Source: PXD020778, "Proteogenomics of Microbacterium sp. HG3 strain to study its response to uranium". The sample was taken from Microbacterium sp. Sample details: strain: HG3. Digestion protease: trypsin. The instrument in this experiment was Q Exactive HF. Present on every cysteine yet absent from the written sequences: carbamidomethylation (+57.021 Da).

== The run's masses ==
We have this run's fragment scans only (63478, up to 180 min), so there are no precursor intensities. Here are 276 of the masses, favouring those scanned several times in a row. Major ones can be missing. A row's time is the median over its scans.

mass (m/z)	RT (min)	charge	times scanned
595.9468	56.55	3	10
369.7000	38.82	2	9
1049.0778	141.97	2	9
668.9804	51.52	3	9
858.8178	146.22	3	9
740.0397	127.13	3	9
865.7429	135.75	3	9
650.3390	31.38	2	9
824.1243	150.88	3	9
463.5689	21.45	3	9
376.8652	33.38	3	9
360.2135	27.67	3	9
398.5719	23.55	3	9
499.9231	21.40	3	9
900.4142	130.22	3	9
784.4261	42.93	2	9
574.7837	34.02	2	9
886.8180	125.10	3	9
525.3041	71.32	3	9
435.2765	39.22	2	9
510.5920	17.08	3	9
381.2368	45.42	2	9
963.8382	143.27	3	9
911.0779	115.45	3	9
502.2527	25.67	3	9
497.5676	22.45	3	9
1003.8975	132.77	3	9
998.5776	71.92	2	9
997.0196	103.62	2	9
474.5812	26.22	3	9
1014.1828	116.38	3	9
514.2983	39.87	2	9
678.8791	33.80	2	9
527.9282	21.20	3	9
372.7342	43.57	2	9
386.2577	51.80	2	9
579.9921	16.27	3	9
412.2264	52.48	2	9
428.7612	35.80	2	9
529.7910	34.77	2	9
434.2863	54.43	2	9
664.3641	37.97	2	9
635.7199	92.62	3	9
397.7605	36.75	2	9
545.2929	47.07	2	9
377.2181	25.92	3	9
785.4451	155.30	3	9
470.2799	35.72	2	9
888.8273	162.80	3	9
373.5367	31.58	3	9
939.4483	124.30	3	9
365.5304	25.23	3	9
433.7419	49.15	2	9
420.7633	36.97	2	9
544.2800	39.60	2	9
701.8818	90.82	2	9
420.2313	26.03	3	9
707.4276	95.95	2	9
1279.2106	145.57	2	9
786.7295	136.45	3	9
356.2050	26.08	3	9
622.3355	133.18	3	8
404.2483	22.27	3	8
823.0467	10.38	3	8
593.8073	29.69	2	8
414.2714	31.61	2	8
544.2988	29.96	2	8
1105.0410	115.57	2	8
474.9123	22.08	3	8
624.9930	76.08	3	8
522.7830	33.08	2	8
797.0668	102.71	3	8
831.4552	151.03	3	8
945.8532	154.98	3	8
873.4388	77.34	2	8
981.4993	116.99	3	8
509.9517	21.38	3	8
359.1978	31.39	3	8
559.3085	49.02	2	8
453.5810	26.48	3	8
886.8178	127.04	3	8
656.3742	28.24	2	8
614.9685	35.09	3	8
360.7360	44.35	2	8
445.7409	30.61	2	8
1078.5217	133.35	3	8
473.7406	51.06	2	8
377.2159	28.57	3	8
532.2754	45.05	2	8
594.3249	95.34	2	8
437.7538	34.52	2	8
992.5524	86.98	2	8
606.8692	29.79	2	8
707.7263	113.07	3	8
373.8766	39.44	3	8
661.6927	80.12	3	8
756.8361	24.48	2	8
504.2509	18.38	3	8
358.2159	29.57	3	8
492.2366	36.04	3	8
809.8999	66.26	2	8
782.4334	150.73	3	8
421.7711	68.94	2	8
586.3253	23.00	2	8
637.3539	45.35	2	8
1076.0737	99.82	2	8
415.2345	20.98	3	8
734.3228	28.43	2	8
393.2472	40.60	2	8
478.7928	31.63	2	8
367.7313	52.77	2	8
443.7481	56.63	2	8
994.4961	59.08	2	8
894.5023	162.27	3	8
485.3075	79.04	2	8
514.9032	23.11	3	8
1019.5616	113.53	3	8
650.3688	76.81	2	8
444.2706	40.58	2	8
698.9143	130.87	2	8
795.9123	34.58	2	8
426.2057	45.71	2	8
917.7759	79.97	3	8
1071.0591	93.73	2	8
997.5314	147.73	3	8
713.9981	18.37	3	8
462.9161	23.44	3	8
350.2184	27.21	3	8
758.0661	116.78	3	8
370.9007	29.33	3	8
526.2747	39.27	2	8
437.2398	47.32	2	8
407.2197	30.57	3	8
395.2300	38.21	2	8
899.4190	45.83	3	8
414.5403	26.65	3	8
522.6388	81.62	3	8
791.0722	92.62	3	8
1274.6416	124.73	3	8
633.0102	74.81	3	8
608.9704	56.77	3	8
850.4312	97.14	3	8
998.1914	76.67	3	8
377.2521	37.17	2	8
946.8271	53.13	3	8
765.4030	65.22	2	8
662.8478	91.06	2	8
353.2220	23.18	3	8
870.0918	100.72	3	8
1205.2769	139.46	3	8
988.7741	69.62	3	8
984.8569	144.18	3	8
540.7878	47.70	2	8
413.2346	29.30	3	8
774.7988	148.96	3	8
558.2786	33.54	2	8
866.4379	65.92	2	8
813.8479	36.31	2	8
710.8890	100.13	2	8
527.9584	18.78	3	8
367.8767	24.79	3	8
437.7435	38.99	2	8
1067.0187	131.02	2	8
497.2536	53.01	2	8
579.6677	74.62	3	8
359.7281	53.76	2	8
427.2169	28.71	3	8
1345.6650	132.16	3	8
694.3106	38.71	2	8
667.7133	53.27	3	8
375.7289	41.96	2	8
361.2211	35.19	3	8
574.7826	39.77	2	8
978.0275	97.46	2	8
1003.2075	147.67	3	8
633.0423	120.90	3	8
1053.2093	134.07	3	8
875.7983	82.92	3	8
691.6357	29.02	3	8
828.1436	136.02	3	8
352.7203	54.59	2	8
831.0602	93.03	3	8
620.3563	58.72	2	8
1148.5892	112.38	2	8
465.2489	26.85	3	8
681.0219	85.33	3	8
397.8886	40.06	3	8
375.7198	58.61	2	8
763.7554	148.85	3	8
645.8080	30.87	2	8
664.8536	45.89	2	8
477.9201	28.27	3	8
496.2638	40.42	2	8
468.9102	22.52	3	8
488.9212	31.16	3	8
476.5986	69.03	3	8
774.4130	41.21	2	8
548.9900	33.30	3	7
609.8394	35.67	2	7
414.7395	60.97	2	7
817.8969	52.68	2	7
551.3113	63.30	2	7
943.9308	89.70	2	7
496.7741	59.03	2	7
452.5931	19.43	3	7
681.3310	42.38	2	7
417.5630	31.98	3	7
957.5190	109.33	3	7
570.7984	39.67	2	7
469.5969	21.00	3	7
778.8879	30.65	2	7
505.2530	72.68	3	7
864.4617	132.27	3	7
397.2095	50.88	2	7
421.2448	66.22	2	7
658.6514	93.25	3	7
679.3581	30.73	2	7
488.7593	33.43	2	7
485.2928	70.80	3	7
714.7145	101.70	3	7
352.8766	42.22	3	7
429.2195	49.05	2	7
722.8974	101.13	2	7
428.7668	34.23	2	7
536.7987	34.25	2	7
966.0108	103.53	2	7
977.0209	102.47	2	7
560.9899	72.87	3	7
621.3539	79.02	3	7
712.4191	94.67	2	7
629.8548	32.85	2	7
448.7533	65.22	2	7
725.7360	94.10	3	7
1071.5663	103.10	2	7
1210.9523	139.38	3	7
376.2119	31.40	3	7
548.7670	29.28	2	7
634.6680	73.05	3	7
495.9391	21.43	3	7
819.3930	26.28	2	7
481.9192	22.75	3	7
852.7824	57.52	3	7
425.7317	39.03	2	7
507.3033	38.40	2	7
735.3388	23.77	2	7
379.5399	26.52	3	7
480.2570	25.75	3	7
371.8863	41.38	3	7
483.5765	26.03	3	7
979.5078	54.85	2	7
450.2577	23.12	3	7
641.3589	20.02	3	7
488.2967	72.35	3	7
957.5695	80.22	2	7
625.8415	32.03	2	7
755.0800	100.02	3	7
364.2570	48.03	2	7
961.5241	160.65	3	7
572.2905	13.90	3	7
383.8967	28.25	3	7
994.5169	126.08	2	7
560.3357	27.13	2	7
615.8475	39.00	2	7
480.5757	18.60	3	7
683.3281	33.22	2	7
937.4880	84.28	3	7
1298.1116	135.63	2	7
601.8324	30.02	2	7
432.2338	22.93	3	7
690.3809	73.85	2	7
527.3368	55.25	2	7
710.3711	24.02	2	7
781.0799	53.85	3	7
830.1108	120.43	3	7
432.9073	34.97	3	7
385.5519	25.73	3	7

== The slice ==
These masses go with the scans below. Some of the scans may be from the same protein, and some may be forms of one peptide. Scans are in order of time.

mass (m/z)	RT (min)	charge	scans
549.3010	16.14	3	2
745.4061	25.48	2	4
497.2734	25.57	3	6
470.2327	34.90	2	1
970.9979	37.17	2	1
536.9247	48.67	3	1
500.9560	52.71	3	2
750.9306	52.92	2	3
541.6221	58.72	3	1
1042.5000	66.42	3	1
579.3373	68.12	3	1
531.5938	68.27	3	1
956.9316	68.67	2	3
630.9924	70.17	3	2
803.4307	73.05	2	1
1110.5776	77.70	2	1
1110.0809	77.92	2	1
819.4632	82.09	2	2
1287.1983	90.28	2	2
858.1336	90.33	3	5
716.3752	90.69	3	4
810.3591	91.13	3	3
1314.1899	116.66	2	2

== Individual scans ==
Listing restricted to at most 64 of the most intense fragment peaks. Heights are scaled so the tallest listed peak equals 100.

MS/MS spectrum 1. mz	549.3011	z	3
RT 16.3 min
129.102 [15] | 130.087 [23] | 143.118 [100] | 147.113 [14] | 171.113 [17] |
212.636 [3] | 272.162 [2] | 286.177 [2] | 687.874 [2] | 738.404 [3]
Candidates: {"GLTTDSERRQELIK": "60%", "something else": "40%"}
Peaks accounted for:
ion	m/z
y1-H2O	129.102
y1-NH3	130.087
a2	143.118
y1	147.113
b2	171.113
b3	272.162
y11++	687.874
y12++	738.404

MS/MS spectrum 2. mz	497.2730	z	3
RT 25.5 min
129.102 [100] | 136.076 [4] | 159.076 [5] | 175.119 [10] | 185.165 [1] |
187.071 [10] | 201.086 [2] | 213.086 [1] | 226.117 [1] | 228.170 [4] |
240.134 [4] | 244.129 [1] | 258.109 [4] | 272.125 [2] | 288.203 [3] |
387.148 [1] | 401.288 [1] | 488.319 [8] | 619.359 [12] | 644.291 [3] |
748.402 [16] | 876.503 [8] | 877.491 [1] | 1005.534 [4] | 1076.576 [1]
Candidates: {"VKDAAEKEMSLIR": "99%"}
Peaks accounted for:
ion	m/z
y1	175.119
b2	228.170
DAA internal	258.109
AAE internal	272.125
y2	288.203
DAAE internal	387.148
y3	401.288
y4	488.319
y5	619.359
y6	748.402
y7	876.503
y8	1005.534
y9	1076.576

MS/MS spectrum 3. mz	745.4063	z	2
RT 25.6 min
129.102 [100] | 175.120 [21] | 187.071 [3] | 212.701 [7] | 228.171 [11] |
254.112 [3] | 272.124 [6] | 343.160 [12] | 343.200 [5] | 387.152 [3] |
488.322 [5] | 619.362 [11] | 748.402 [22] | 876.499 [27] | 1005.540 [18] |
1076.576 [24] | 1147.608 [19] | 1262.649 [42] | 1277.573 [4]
Same neutral mass as scan 2, at another charge and at about the same time. Shared peaks include scan 2's b2, y1, y4, y5, y6, y7, y8 and y9.
Candidates: {"VKDAAEKEMSLIR": "99%"}
Peaks accounted for:
ion	m/z
y1	175.120
DA internal	187.071
b2	228.171
AAE-H2O internal	254.112
AAE internal	272.124
b3	343.200
DAAE internal	387.152
y4	488.322
y5	619.362
y6	748.402
y7	876.499
y8	1005.540
y9	1076.576
y10	1147.608
y11	1262.649

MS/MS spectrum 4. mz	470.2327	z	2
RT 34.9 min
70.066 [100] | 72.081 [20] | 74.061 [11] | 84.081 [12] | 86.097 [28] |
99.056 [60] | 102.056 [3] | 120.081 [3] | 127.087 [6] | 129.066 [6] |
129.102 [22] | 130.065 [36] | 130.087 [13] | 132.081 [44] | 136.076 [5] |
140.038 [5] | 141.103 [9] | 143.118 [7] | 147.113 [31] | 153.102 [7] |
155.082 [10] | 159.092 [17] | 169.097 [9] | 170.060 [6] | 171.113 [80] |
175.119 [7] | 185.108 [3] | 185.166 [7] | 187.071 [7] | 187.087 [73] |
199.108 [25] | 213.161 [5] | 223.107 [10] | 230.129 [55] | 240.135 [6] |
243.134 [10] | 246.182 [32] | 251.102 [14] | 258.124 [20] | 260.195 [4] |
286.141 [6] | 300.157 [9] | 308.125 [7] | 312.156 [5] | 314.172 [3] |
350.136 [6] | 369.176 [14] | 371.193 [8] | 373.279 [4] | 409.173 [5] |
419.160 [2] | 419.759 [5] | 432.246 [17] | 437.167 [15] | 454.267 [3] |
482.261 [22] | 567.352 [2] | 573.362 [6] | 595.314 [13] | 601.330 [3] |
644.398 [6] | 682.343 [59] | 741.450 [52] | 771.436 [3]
Candidates: {"AWSYGEVK": "99%"}
Peaks accounted for:
ion	m/z
imm V	72.081
imm K-NH3	84.081
imm E	102.056
y1-H2O	129.102
y1-NH3	130.087
imm Y	136.076
y1	147.113
imm W	159.092
a2	230.129
y2	246.182
b2	258.124
GEV internal	286.141
SYG internal	308.125
YGE internal	350.136
y4	432.246
SYGE internal	437.167
y5	595.314
y6	682.343
Probable co-eluting peptide: TPPAAELIK, 2+, precursor 470.28. Ions: b2 199.108, y2 260.195, y3 373.279, y5 573.362, y6 644.398, y7 741.450

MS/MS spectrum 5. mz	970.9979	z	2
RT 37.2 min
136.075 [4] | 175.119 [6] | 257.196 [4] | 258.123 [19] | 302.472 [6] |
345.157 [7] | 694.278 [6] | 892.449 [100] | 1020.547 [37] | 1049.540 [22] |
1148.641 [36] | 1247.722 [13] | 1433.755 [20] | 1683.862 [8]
Compared with scan 4, the neutral mass is about 1001.53 Da heavier. Recurring here: that scan's b2. Moved by the same mass: that scan's y1 to 1148.641 (y9 here), y2 to 1247.722 (y10 here), y4 to 1433.755 (y12 here), y6 to 1683.862 (y14 here).
Candidates: {"AWSYGEVKKPETINYR": "99%"}
Peaks accounted for:
ion	m/z
imm Y	136.075
y1	175.119
KK internal	257.196
b2	258.123
b3	345.157
b6	694.278
y7	892.449
y8	1020.547
b9	1049.540
y9	1148.641
y10	1247.722
y12	1433.755
y14	1683.862

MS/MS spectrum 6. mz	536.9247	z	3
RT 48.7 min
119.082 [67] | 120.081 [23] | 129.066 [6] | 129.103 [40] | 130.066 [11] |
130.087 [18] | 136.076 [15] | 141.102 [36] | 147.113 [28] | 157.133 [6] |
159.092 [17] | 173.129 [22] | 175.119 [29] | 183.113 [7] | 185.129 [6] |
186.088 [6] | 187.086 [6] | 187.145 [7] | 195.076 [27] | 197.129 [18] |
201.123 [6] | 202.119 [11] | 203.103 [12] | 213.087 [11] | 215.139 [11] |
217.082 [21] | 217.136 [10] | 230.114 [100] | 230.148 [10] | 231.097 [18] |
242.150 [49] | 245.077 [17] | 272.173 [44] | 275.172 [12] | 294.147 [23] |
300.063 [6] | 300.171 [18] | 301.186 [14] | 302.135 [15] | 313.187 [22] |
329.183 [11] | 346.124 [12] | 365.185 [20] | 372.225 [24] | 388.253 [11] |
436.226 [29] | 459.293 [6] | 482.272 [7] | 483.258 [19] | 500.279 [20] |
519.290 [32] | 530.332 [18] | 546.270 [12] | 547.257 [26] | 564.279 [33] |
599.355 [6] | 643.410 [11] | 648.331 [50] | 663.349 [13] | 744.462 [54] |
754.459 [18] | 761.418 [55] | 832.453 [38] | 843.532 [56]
Candidates: {"IWTEATDEVQAAM[Oxidation]K": "99%"}
Peaks accounted for:
ion	m/z
y1-H2O	129.103
y1-NH3	130.087
y1	147.113
imm W	159.092
y2-CH4SO	230.148
a2	272.173
y2	294.147
b2	300.171
y3-CH4SO	301.186
y3	365.185
y4-CH4SO	372.225
y4	436.226
y5-CH4SO	500.279
y5-NH3	547.257
y5	564.279
y6-CH4SO	599.355
y6	663.349
Probable co-eluting peptide: TQVTLAALGAK, 2+, precursor 536.82. Ions: b2 230.114, y3 275.172, b3 329.183, y4 388.253, y5 459.293, y6 530.332, y7 643.410, y8 744.462, y9 843.532

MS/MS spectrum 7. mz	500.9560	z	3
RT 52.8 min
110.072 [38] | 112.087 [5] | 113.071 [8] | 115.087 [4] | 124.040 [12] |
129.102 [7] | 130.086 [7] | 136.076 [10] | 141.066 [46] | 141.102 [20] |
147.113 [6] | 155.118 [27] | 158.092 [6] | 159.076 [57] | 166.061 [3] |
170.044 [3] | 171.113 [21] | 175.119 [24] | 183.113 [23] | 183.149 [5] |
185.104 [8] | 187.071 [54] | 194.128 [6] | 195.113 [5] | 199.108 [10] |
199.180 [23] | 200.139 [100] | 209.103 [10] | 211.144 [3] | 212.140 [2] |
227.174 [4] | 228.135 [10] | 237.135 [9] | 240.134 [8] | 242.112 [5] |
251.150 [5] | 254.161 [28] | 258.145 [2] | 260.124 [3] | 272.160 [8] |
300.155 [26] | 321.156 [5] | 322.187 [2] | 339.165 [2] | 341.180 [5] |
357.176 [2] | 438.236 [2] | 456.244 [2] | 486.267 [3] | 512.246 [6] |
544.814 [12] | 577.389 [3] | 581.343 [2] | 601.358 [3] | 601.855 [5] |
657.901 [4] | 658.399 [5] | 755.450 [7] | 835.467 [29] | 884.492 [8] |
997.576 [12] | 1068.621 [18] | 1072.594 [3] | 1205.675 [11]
Candidates: {"GEIIPRPIISSYR": "99%"}
Peaks accounted for:
ion	m/z
imm R-NH3	112.087
imm Y	136.076
y1-NH3	158.092
a2	159.076
y1	175.119
b2	187.071
a3	272.160
b3	300.155
y2-NH3	321.156
y4	512.246
y9++	544.814
y10++	601.358
y11++	657.901
y11++ M+1	658.399
y7	835.467

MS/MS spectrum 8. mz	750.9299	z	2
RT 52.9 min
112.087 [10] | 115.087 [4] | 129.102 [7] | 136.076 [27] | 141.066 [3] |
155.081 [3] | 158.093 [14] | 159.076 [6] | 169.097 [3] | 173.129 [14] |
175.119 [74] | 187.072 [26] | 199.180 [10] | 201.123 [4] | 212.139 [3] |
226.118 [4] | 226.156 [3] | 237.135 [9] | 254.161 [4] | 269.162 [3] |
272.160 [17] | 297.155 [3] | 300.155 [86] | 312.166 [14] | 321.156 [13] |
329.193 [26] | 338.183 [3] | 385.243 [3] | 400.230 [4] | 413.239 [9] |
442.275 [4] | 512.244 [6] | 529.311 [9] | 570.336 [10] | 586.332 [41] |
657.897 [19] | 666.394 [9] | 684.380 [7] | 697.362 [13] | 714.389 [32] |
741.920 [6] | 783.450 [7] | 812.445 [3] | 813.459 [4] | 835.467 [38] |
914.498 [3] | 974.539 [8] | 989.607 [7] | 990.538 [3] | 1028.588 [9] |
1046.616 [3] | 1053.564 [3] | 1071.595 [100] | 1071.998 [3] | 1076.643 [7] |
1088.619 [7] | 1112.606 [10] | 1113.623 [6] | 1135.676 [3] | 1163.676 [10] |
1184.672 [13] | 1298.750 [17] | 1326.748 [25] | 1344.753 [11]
Same neutral mass as scan 7, at another charge and at about the same time. Recurring here: that scan's b2, b3, y1, y4, y7 and y11++.
Candidates: {"GEIIPRPIISSYR": "99%"}
Peaks accounted for:
ion	m/z
imm R-NH3	112.087
imm Y	136.076
y1-NH3	158.093
a2	159.076
IS-CO internal	173.129
y1	175.119
b2	187.072
IS internal	201.123
PR internal	254.161
a3	272.160
b3	300.155
y2-NH3	321.156
y2	338.183
a4	385.243
b4	413.239
y4	512.244
y11++	657.897
b6	666.394
precursor-H2O++	741.920
y7	835.467
y8-NH3	974.539
b9	989.607
y9-NH3	1071.595
b10	1076.643
y9	1088.619
a11	1135.676
b11	1163.676
y10-NH3	1184.672
a12	1298.750
b12	1326.748

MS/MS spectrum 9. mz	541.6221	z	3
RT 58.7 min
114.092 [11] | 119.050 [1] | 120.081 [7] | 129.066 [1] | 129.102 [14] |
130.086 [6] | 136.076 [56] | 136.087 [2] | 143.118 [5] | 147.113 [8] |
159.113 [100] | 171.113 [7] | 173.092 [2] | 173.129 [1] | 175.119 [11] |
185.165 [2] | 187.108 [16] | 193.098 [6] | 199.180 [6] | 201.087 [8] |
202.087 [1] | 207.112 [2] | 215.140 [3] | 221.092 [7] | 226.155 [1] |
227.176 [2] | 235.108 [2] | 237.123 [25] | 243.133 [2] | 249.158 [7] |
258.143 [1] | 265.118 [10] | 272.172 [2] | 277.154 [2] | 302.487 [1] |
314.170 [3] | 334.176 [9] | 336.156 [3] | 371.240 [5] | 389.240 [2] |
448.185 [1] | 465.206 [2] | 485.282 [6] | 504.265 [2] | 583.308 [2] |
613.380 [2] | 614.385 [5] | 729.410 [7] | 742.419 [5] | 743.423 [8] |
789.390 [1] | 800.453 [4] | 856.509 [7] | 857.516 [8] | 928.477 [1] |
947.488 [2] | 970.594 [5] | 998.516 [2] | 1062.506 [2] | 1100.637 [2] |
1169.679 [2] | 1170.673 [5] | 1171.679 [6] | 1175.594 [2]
Candidates: {"LGYLLDM[Oxidation]APKDLEK isolated at M+1": "99%"}
Peaks accounted for:
ion	m/z
y1-H2O	129.102
y1-NH3	130.086
imm Y	136.076
a2	143.118
y1	147.113
b2	171.113
y2-H2O	258.143
b3	334.176
y3	389.240
y4	504.265
PKDLE internal	583.308
y6	729.410
y7	800.453
y8	947.488
y9-CH4SO	998.516
y9	1062.506
y10	1175.594

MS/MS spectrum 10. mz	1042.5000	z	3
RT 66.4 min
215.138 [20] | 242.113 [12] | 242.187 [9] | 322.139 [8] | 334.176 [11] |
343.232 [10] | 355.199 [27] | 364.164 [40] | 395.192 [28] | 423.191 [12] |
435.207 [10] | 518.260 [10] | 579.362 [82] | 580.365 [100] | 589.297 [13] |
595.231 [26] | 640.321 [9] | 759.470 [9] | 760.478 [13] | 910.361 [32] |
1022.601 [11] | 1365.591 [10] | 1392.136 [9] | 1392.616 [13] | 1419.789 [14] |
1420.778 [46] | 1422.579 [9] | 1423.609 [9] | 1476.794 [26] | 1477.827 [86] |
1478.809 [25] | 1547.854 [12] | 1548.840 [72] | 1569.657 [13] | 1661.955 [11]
Candidates: {"TLKPEKDGLFGEQIFGPSRDWECACGK": "90%"}
Peaks accounted for:
ion	m/z
b2	215.138
GPS internal	242.113
b3	343.232
KPE internal	355.199
y3	364.164
y4	435.207
EQIF internal	518.260
y5	595.231
y7	910.361
y11	1365.591
y24++	1392.136
y12	1422.579
y13	1569.657

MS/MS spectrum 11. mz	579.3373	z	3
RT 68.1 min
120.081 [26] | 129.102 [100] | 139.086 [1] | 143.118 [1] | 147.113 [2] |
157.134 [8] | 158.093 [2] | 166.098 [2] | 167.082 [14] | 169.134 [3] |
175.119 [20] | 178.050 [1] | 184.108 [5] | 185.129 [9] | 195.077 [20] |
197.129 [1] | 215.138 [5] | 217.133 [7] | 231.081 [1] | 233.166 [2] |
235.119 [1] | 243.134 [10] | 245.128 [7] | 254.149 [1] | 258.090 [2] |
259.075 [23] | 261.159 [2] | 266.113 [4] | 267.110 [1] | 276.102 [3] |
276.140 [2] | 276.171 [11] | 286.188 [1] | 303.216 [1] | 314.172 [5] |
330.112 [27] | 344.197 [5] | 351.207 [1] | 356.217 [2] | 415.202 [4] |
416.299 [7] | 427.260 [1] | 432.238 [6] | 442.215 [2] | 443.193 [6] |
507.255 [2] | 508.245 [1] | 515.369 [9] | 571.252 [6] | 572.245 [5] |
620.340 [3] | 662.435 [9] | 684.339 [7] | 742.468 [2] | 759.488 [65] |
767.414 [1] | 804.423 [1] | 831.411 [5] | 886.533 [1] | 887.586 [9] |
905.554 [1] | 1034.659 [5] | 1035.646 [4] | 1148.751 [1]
Candidates: {"QM[Oxidation]ALELFKPFVIKR": "99%"}
Peaks accounted for:
ion	m/z
imm F	120.081
AL-CO internal	157.134
y1-NH3	158.093
y1	175.119
AL internal	185.129
LE-CO internal	215.138
PF-CO internal	217.133
LF-CO internal	233.166
LE internal	243.134
PF internal	245.128
b2-H2O	258.090
b2-NH3	259.075
LF internal	261.159
b2	276.102
FK internal	276.171
y2-NH3	286.188
y2	303.216
ALE internal	314.172
b3-NH3	330.112
PFV internal	344.197
LEL internal	356.217
y3	416.299
b4-H2O	442.215
b4-NH3	443.193
y4	515.369
b5-H2O	571.252
b5-NH3	572.245
y5	662.435
b6-H2O	684.339
y6-NH3	742.468
y6	759.488
b7-H2O	831.411
y7	887.586
y8	1034.659

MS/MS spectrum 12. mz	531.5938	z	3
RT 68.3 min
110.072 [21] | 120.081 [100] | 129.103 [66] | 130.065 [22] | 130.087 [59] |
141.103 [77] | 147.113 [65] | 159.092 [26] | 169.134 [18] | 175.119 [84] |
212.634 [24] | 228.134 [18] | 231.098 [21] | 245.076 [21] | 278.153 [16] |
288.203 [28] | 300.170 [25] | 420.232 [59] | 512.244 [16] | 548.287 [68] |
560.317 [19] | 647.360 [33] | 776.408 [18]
Against scan 6, the neutral mass is about 15.99 Da lighter. Shared peaks include scan 6's b2 and y1. Moved by the same mass: scan 6's y2 to 278.153, y4 to 420.232, y5 to 548.287, y6 to 647.360.
Candidates: {"IWTEATDEVQAAMK": "99%"}
Peaks accounted for:
ion	m/z
y1-H2O	129.103
y1-NH3	130.087
y1	147.113
imm W	159.092
VQ internal	228.134
TE internal	231.098
DE internal	245.076
y2	278.153
b2	300.170
y4	420.232
b4-H2O	512.244
y5	548.287
y6	647.360
y7	776.408

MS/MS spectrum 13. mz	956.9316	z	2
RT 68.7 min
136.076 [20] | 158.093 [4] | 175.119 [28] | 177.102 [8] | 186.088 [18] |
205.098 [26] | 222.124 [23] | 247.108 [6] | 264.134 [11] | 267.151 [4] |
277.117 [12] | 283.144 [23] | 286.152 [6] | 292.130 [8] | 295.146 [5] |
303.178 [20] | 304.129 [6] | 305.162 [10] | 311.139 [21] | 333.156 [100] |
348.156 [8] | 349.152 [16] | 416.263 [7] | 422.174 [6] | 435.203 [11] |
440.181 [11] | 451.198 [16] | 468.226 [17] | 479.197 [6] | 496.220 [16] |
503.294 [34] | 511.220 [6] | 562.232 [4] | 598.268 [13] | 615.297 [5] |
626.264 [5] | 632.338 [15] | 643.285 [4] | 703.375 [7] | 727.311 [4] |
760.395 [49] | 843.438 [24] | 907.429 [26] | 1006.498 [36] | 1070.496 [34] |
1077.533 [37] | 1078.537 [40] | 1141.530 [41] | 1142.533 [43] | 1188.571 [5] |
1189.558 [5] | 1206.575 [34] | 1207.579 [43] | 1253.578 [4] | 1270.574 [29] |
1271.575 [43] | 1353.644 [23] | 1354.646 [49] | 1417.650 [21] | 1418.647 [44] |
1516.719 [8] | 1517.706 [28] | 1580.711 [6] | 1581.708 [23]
Candidates: {"FGQYFEAYM[Oxidation]GAESIQR": "99%"}
Peaks accounted for:
ion	m/z
imm Y	136.076
y1-NH3	158.093
y1	175.119
a2	177.102
GQ internal	186.088
b2	205.098
QY-CO internal	264.134
FE internal	277.117
YF-CO internal	283.144
y2-NH3	286.152
QY internal	292.130
y2	303.178
a3	305.162
YF internal	311.139
b3	333.156
FEA internal	348.156
GQY internal	349.152
y3	416.263
YFE-H2O internal	422.174
YFE internal	440.181
a4	468.226
b4-NH3	479.197
b4	496.220
y4	503.294
YFEA internal	511.220
a5	615.297
b5-NH3	626.264
y5	632.338
b5	643.285
y6	703.375
y7	760.395
y8-CH4SO	843.438
y8	907.429
y9-CH4SO	1006.498
y9	1070.496
y10-CH4SO	1077.533
y10-CH4SO M+1	1078.537
y10	1141.530
y10 M+1	1142.533
y11-CH4SO	1206.575
y11-CH4SO M+1	1207.579
y11	1270.574
y11 M+1	1271.575
y12-CH4SO	1353.644
y12	1417.650
y13-CH4SO	1516.719
y13	1580.711

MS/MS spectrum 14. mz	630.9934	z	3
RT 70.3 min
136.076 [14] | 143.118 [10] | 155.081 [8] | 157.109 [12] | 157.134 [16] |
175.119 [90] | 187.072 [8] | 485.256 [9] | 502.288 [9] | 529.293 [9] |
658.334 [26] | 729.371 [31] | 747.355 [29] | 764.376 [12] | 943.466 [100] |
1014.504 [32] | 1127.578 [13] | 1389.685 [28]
Candidates: {"RMLQEAVDALFDNGRR": "99%"}
Peaks accounted for:
ion	m/z
y1-H2O	157.109
y1	175.119
DA internal	187.072
y4-NH3	485.256
y4	502.288
b4	529.293
b5	658.334
b6	729.371
y6-NH3	747.355
y6	764.376
b8	943.466
b9	1014.504
b10	1127.578
b12	1389.685

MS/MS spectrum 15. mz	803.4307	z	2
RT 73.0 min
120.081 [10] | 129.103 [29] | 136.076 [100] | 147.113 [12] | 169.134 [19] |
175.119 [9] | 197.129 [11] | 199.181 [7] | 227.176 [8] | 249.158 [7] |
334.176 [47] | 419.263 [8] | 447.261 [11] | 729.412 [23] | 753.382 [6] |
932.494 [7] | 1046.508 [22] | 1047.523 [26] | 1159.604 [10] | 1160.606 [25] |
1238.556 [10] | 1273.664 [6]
Candidates: {"LGYLLDMAPKDLEK": "90%"}
Peaks accounted for:
ion	m/z
y1-H2O	129.103
imm Y	136.076
y1	147.113
LL-CO internal	199.181
LL internal	227.176
b3	334.176
a4	419.263
b4	447.261
y6	729.412
y10	1159.604

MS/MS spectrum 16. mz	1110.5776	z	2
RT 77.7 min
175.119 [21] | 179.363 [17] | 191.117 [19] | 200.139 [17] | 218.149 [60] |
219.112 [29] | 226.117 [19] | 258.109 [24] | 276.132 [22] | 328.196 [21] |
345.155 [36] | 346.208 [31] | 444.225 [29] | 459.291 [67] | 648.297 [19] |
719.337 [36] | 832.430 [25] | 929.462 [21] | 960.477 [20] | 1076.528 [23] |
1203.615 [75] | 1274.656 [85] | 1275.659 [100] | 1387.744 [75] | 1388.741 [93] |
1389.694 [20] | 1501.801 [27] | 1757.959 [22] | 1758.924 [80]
Candidates: unidentified

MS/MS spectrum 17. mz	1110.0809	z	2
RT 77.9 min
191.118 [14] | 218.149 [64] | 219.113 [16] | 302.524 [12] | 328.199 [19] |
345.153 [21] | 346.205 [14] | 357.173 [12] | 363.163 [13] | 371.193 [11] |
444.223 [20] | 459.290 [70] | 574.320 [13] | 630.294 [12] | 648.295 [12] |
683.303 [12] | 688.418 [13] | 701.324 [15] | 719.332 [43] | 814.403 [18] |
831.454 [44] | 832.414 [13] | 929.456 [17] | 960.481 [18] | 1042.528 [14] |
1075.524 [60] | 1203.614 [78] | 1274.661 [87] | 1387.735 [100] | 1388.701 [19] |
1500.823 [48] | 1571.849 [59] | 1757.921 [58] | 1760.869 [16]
Candidates: {"AFGSVGEAILAKDEGSLDLQAK": "99%"}
Peaks accounted for:
ion	m/z
a2	191.118
y2	218.149
b2	219.113
y3-H2O	328.199
b4-H2O	345.153
y3	346.205
DLQ internal	357.173
b4	363.163
GEAI internal	371.193
b5-H2O	444.223
y4	459.290
y5	574.320
b7-H2O	630.294
b7	648.295
b8-H2O	701.324
b8	719.332
b9-H2O	814.403
y8	831.454
b9	832.414
y10	1075.524
y11	1203.614
y12	1274.661
y13	1387.735
b14	1388.701
y14	1500.823
y15	1571.849
y17	1757.921
b18	1760.869

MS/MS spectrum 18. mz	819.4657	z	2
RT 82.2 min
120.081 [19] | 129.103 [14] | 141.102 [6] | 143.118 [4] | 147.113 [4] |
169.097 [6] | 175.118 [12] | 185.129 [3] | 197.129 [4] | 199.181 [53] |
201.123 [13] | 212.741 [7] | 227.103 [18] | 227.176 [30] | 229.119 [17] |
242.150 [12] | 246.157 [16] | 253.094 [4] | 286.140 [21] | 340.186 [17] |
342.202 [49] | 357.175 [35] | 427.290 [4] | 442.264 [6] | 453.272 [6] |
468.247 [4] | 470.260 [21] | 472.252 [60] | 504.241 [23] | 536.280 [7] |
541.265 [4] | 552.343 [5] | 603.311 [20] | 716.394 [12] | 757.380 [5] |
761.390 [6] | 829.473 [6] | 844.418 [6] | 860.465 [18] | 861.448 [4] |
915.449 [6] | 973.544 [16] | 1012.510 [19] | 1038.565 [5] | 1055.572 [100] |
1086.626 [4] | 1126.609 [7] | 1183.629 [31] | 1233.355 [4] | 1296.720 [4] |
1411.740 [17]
Candidates: {"LIDLGAPEIIVNNEK": "90%"}
Peaks accounted for:
ion	m/z
y1-H2O	129.103
AP-CO internal	141.102
y1	147.113
AP internal	169.097
a2	199.181
ID-CO internal	201.123
PE internal	227.103
b2	227.176
ID internal	229.119
LGA internal	242.150
DLG internal	286.140
PEI internal	340.186
b3	342.202
DLGA internal	357.175
PEII internal	453.272
y4	504.241
y5	603.311
y6	716.394
y7	829.473
y9	1055.572
y10	1126.609
y11	1183.629
y12	1296.720
y13	1411.740
Probable co-eluting peptide: ALVHDPQVLLLDEPASGLDPEAR, 3+, precursor 819.10. Ions: y1 175.118, b2 185.129, y2 246.157, y4 472.252, b5 536.280, y7 757.380, b7 761.390, y8 844.418, b8 860.465, y9 915.449, b9 973.544, y10 1012.510, b10 1086.626

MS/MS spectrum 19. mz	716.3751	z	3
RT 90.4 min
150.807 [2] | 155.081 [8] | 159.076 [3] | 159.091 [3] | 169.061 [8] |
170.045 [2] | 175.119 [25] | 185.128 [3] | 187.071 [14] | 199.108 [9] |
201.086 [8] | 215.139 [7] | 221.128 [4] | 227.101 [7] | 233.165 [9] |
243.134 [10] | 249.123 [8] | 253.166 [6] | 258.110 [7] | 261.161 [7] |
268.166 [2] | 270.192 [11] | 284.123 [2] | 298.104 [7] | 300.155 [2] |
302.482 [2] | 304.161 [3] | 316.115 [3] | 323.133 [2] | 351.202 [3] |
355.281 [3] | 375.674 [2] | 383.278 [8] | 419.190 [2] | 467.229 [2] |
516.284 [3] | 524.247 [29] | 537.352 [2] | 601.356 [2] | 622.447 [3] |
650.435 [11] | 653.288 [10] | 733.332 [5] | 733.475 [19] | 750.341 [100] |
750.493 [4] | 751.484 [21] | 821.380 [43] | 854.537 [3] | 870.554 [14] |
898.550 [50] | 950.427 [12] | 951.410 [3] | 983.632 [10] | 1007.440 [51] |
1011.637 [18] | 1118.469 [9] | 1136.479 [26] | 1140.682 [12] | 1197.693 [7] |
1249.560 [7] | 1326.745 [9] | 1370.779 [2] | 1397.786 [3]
Candidates: {"IRIPGLTFLEGEAPEGYER": "99%"}
Peaks accounted for:
ion	m/z
PG internal	155.081
EG-CO internal	159.076
EG-H2O internal	169.061
y1	175.119
EG internal	187.071
PE-CO internal	199.108
EA internal	201.086
LT internal	215.139
TF-CO internal	221.128
PE internal	227.101
FL-CO internal	233.165
LE internal	243.134
TF internal	249.123
b2-NH3	253.166
GEA internal	258.110
FL internal	261.161
IPG internal	268.166
b2	270.192
PEG internal	284.123
EGE-H2O internal	298.104
LEG internal	300.155
y2	304.161
EGE internal	316.115
a3	355.281
y6++	375.674
b3	383.278
y3	467.229
PGLTF internal	516.284
y4	524.247
b5	537.352
b6	650.435
y5	653.288
b7-H2O	733.475
y6	750.341
b7	751.484
y7	821.380
a8	870.554
b8	898.550
y8	950.427
y9	1007.440
b9	1011.637
y10-H2O	1118.469
y10	1136.479
b10	1140.682
b11	1197.693
y11	1249.560
b12	1326.745
b13	1397.786

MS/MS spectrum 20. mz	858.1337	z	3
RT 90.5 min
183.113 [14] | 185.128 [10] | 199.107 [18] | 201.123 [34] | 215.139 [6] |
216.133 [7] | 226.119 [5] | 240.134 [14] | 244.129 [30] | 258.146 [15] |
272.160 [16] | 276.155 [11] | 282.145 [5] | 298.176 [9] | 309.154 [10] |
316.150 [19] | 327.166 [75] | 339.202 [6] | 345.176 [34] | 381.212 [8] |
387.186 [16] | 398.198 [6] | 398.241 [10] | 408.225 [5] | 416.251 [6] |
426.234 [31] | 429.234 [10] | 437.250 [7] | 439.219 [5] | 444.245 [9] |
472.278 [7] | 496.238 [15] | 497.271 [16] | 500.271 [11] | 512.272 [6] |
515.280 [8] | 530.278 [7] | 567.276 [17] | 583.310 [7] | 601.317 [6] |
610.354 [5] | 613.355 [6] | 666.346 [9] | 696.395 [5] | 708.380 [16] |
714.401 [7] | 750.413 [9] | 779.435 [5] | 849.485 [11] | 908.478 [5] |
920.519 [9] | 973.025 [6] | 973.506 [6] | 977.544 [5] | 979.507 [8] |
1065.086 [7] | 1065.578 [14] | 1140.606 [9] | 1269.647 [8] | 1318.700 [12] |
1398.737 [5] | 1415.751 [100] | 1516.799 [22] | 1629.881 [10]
Candidates: {"SGVTVALSDILTPPNKAEIVAGYEK": "99%"}
Peaks accounted for:
ion	m/z
VT-H2O internal	183.113
AL internal	185.128
TP internal	199.107
VT internal	201.123
LT internal	215.139
a3	216.133
b3-H2O	226.119
b3	244.129
y2-H2O	258.146
TVA internal	272.160
y2	276.155
PPN internal	309.154
LSD internal	316.150
b4-H2O	327.166
b4	345.176
y7-H2O++	381.212
ALSD internal	387.186
a5	416.251
b5-H2O	426.234
LSDI internal	429.234
PPNK internal	437.250
y3	439.219
b5	444.245
y4	496.238
b6-H2O	497.271
b6	515.280
y5	567.276
b7-H2O	610.354
y6	666.346
y13++	708.380
y7	779.435
y8	908.478
y18++	973.025
y9	979.507
y20++	1065.086
b23-NH3++	1140.606
y12	1318.700
y13-NH3	1398.737
y13	1415.751
y14	1516.799
y15	1629.881

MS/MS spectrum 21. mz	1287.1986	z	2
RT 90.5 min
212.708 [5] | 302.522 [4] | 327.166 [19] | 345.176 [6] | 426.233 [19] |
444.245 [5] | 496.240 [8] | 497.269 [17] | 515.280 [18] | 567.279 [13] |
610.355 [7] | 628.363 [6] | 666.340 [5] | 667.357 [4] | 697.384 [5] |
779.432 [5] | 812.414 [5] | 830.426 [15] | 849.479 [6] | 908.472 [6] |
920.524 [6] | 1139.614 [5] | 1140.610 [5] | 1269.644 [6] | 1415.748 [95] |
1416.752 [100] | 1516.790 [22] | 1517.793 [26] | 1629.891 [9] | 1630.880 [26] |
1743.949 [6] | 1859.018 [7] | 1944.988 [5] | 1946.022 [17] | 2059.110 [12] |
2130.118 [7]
Against scan 20, this peptide measures about 1.00 Da heavier. Shared peaks include that scan's b4, b5, b6, y4, y5, y6, y7 and y8. Shifted by that mass: that scan's y13 to 1416.752, y14 to 1517.793, y15 to 1630.880.
Candidates: {"SGVTVALSDILTPPN[Deamidated]KAEIVAGYEK": "70%", "something else": "30%"}
Peaks accounted for:
ion	m/z
b4-H2O	327.166
b4	345.176
b5-H2O	426.233
b5	444.245
y4	496.240
b6-H2O	497.269
b6	515.280
y5	567.279
b7-H2O	610.355
b7	628.363
y6	666.340
b8-H2O	697.384
y7	779.432
b9-H2O	812.414
b9	830.426
y8	908.472
b12-H2O	1139.614
b23-H2O++	1140.610
y13	1416.752
y14	1517.793
y15	1630.880
y16	1743.949
y18	1946.022
y19	2059.110
y20	2130.118

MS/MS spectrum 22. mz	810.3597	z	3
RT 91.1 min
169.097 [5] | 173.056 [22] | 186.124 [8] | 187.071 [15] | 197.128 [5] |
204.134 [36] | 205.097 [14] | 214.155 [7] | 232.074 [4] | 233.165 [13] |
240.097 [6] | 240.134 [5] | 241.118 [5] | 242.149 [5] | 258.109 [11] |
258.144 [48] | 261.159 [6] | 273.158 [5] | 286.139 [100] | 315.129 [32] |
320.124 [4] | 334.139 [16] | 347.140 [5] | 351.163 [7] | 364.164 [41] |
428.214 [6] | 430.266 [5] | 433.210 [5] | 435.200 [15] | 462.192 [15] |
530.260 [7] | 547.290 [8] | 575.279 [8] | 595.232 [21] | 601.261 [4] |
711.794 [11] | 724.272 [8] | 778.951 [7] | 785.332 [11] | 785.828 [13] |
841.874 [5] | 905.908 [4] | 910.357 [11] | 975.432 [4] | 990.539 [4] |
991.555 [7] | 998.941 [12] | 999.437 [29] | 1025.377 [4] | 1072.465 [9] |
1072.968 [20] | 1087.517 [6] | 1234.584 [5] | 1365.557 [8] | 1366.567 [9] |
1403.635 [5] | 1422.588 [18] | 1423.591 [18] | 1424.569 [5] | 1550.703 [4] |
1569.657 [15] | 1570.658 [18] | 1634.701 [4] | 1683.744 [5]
Relative to scan 10, the neutral mass is about 696.42 Da lighter. The peaks in common include that scan's y3, y4, y5, y7, y12 and y13.
Candidates: {"DGLFGEQIFGPSRDWECACGK": "99%"}
Peaks accounted for:
ion	m/z
b2	173.056
y2-H2O	186.124
GE internal	187.071
y2	204.134
FG internal	205.097
QI-CO internal	214.155
CA internal	232.074
LF-CO internal	233.165
EQ-H2O internal	240.097
QI internal	242.149
EQ internal	258.109
a3	258.144
LF internal	261.159
b3	286.139
GEQ internal	315.129
FGE internal	334.139
y3-NH3	347.140
y3	364.164
GEQI internal	428.214
b4	433.210
y4	435.200
y5	595.232
b6-H2O	601.261
y12++	711.794
y6	724.272
y13++	785.332
y13++ M+1	785.828
y14++	841.874
y15++	905.908
y7	910.357
y17++	998.941
y8	1025.377
y18++	1072.465
y18++ M+1	1072.968
y11	1365.557
y11 M+1	1366.567
y12	1422.588
y12 M+1	1423.591
y13	1569.657
y13 M+1	1570.658

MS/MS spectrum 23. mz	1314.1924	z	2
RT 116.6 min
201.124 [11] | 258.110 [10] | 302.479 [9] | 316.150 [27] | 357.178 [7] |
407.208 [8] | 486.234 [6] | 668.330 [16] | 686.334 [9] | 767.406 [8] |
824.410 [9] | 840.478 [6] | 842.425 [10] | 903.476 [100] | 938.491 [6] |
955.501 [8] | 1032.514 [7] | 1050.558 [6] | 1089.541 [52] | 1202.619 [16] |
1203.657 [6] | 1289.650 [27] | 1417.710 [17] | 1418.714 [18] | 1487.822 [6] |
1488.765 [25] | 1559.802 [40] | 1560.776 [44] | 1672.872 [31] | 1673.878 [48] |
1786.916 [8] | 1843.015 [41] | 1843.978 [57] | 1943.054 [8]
Candidates: {"TVDIGEAVGIIAAQSIGEPGTQLTMR": "99%"}
Peaks accounted for:
ion	m/z
b2	201.124
GEA internal	258.110
b3	316.150
GEAV internal	357.178
y3	407.208
b7-H2O	668.330
b7	686.334
b9-H2O	824.410
b9	842.425
y8	903.476
b10	955.501
y9	1032.514
y10	1089.541
y11	1202.619
y12	1289.650
y13	1417.710
y13 M+1	1418.714
y16	1672.872
y16 M+1	1673.878

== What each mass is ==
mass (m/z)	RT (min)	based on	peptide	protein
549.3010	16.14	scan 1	GLTTDSERRQELIK (uncertain)	rpoC, if the peptide is right
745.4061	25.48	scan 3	VKDAAEKEMSLIR	rpoC
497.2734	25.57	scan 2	VKDAAEKEMSLIR	rpoC
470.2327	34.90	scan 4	AWSYGEVK	rpoC
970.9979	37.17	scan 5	AWSYGEVKKPETINYR	rpoC
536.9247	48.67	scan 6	IWTEATDEVQAAM[Oxidation]K	rpoC
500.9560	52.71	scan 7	GEIIPRPIISSYR	rpoC
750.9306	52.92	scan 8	GEIIPRPIISSYR	rpoC
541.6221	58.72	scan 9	LGYLLDM[Oxidation]APKDLEK isolated at M+1	rpoC
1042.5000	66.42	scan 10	TLKPEKDGLFGEQIFGPSRDWECACGK	rpoC
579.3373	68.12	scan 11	QM[Oxidation]ALELFKPFVIKR	rpoC
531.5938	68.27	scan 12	IWTEATDEVQAAMK	rpoC
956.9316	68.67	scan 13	FGQYFEAYM[Oxidation]GAESIQR	rpoC
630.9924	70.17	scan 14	RMLQEAVDALFDNGRR	rpoC
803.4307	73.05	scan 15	LGYLLDMAPKDLEK	rpoC
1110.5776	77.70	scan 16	not assigned	-
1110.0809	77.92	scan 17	AFGSVGEAILAKDEGSLDLQAK	rpoC
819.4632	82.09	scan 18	LIDLGAPEIIVNNEK	rpoC
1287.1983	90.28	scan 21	SGVTVALSDILTPPN[Deamidated]KAEIVAGYEK (uncertain)	rpoC, if the peptide is right
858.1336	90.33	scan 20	SGVTVALSDILTPPNKAEIVAGYEK	rpoC
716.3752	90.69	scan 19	IRIPGLTFLEGEAPEGYER	rpoC
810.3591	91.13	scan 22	DGLFGEQIFGPSRDWECACGK	rpoC
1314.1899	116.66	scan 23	TVDIGEAVGIIAAQSIGEPGTQLTMR	rpoC

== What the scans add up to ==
- Scans 2, 3, 4, 5, 6, 7, 8, 9, 10, 11, 12, 13, 14, 15, 17, 18, 19, 20, 22 and 23: 16 peptides of DNA-directed RNA polymerase subunit beta' (rpoC, A0AAJ5VCT3, Microbacterium maritypicum). These scans cover residues 22-64, 114-127, 197-209, 248-263, 357-387, 446-459, 601-622, 625-643, 710-734, 760-773, 812-824 and 971-996 of its 1291 residues. Scans 1 and 21 may belong here too.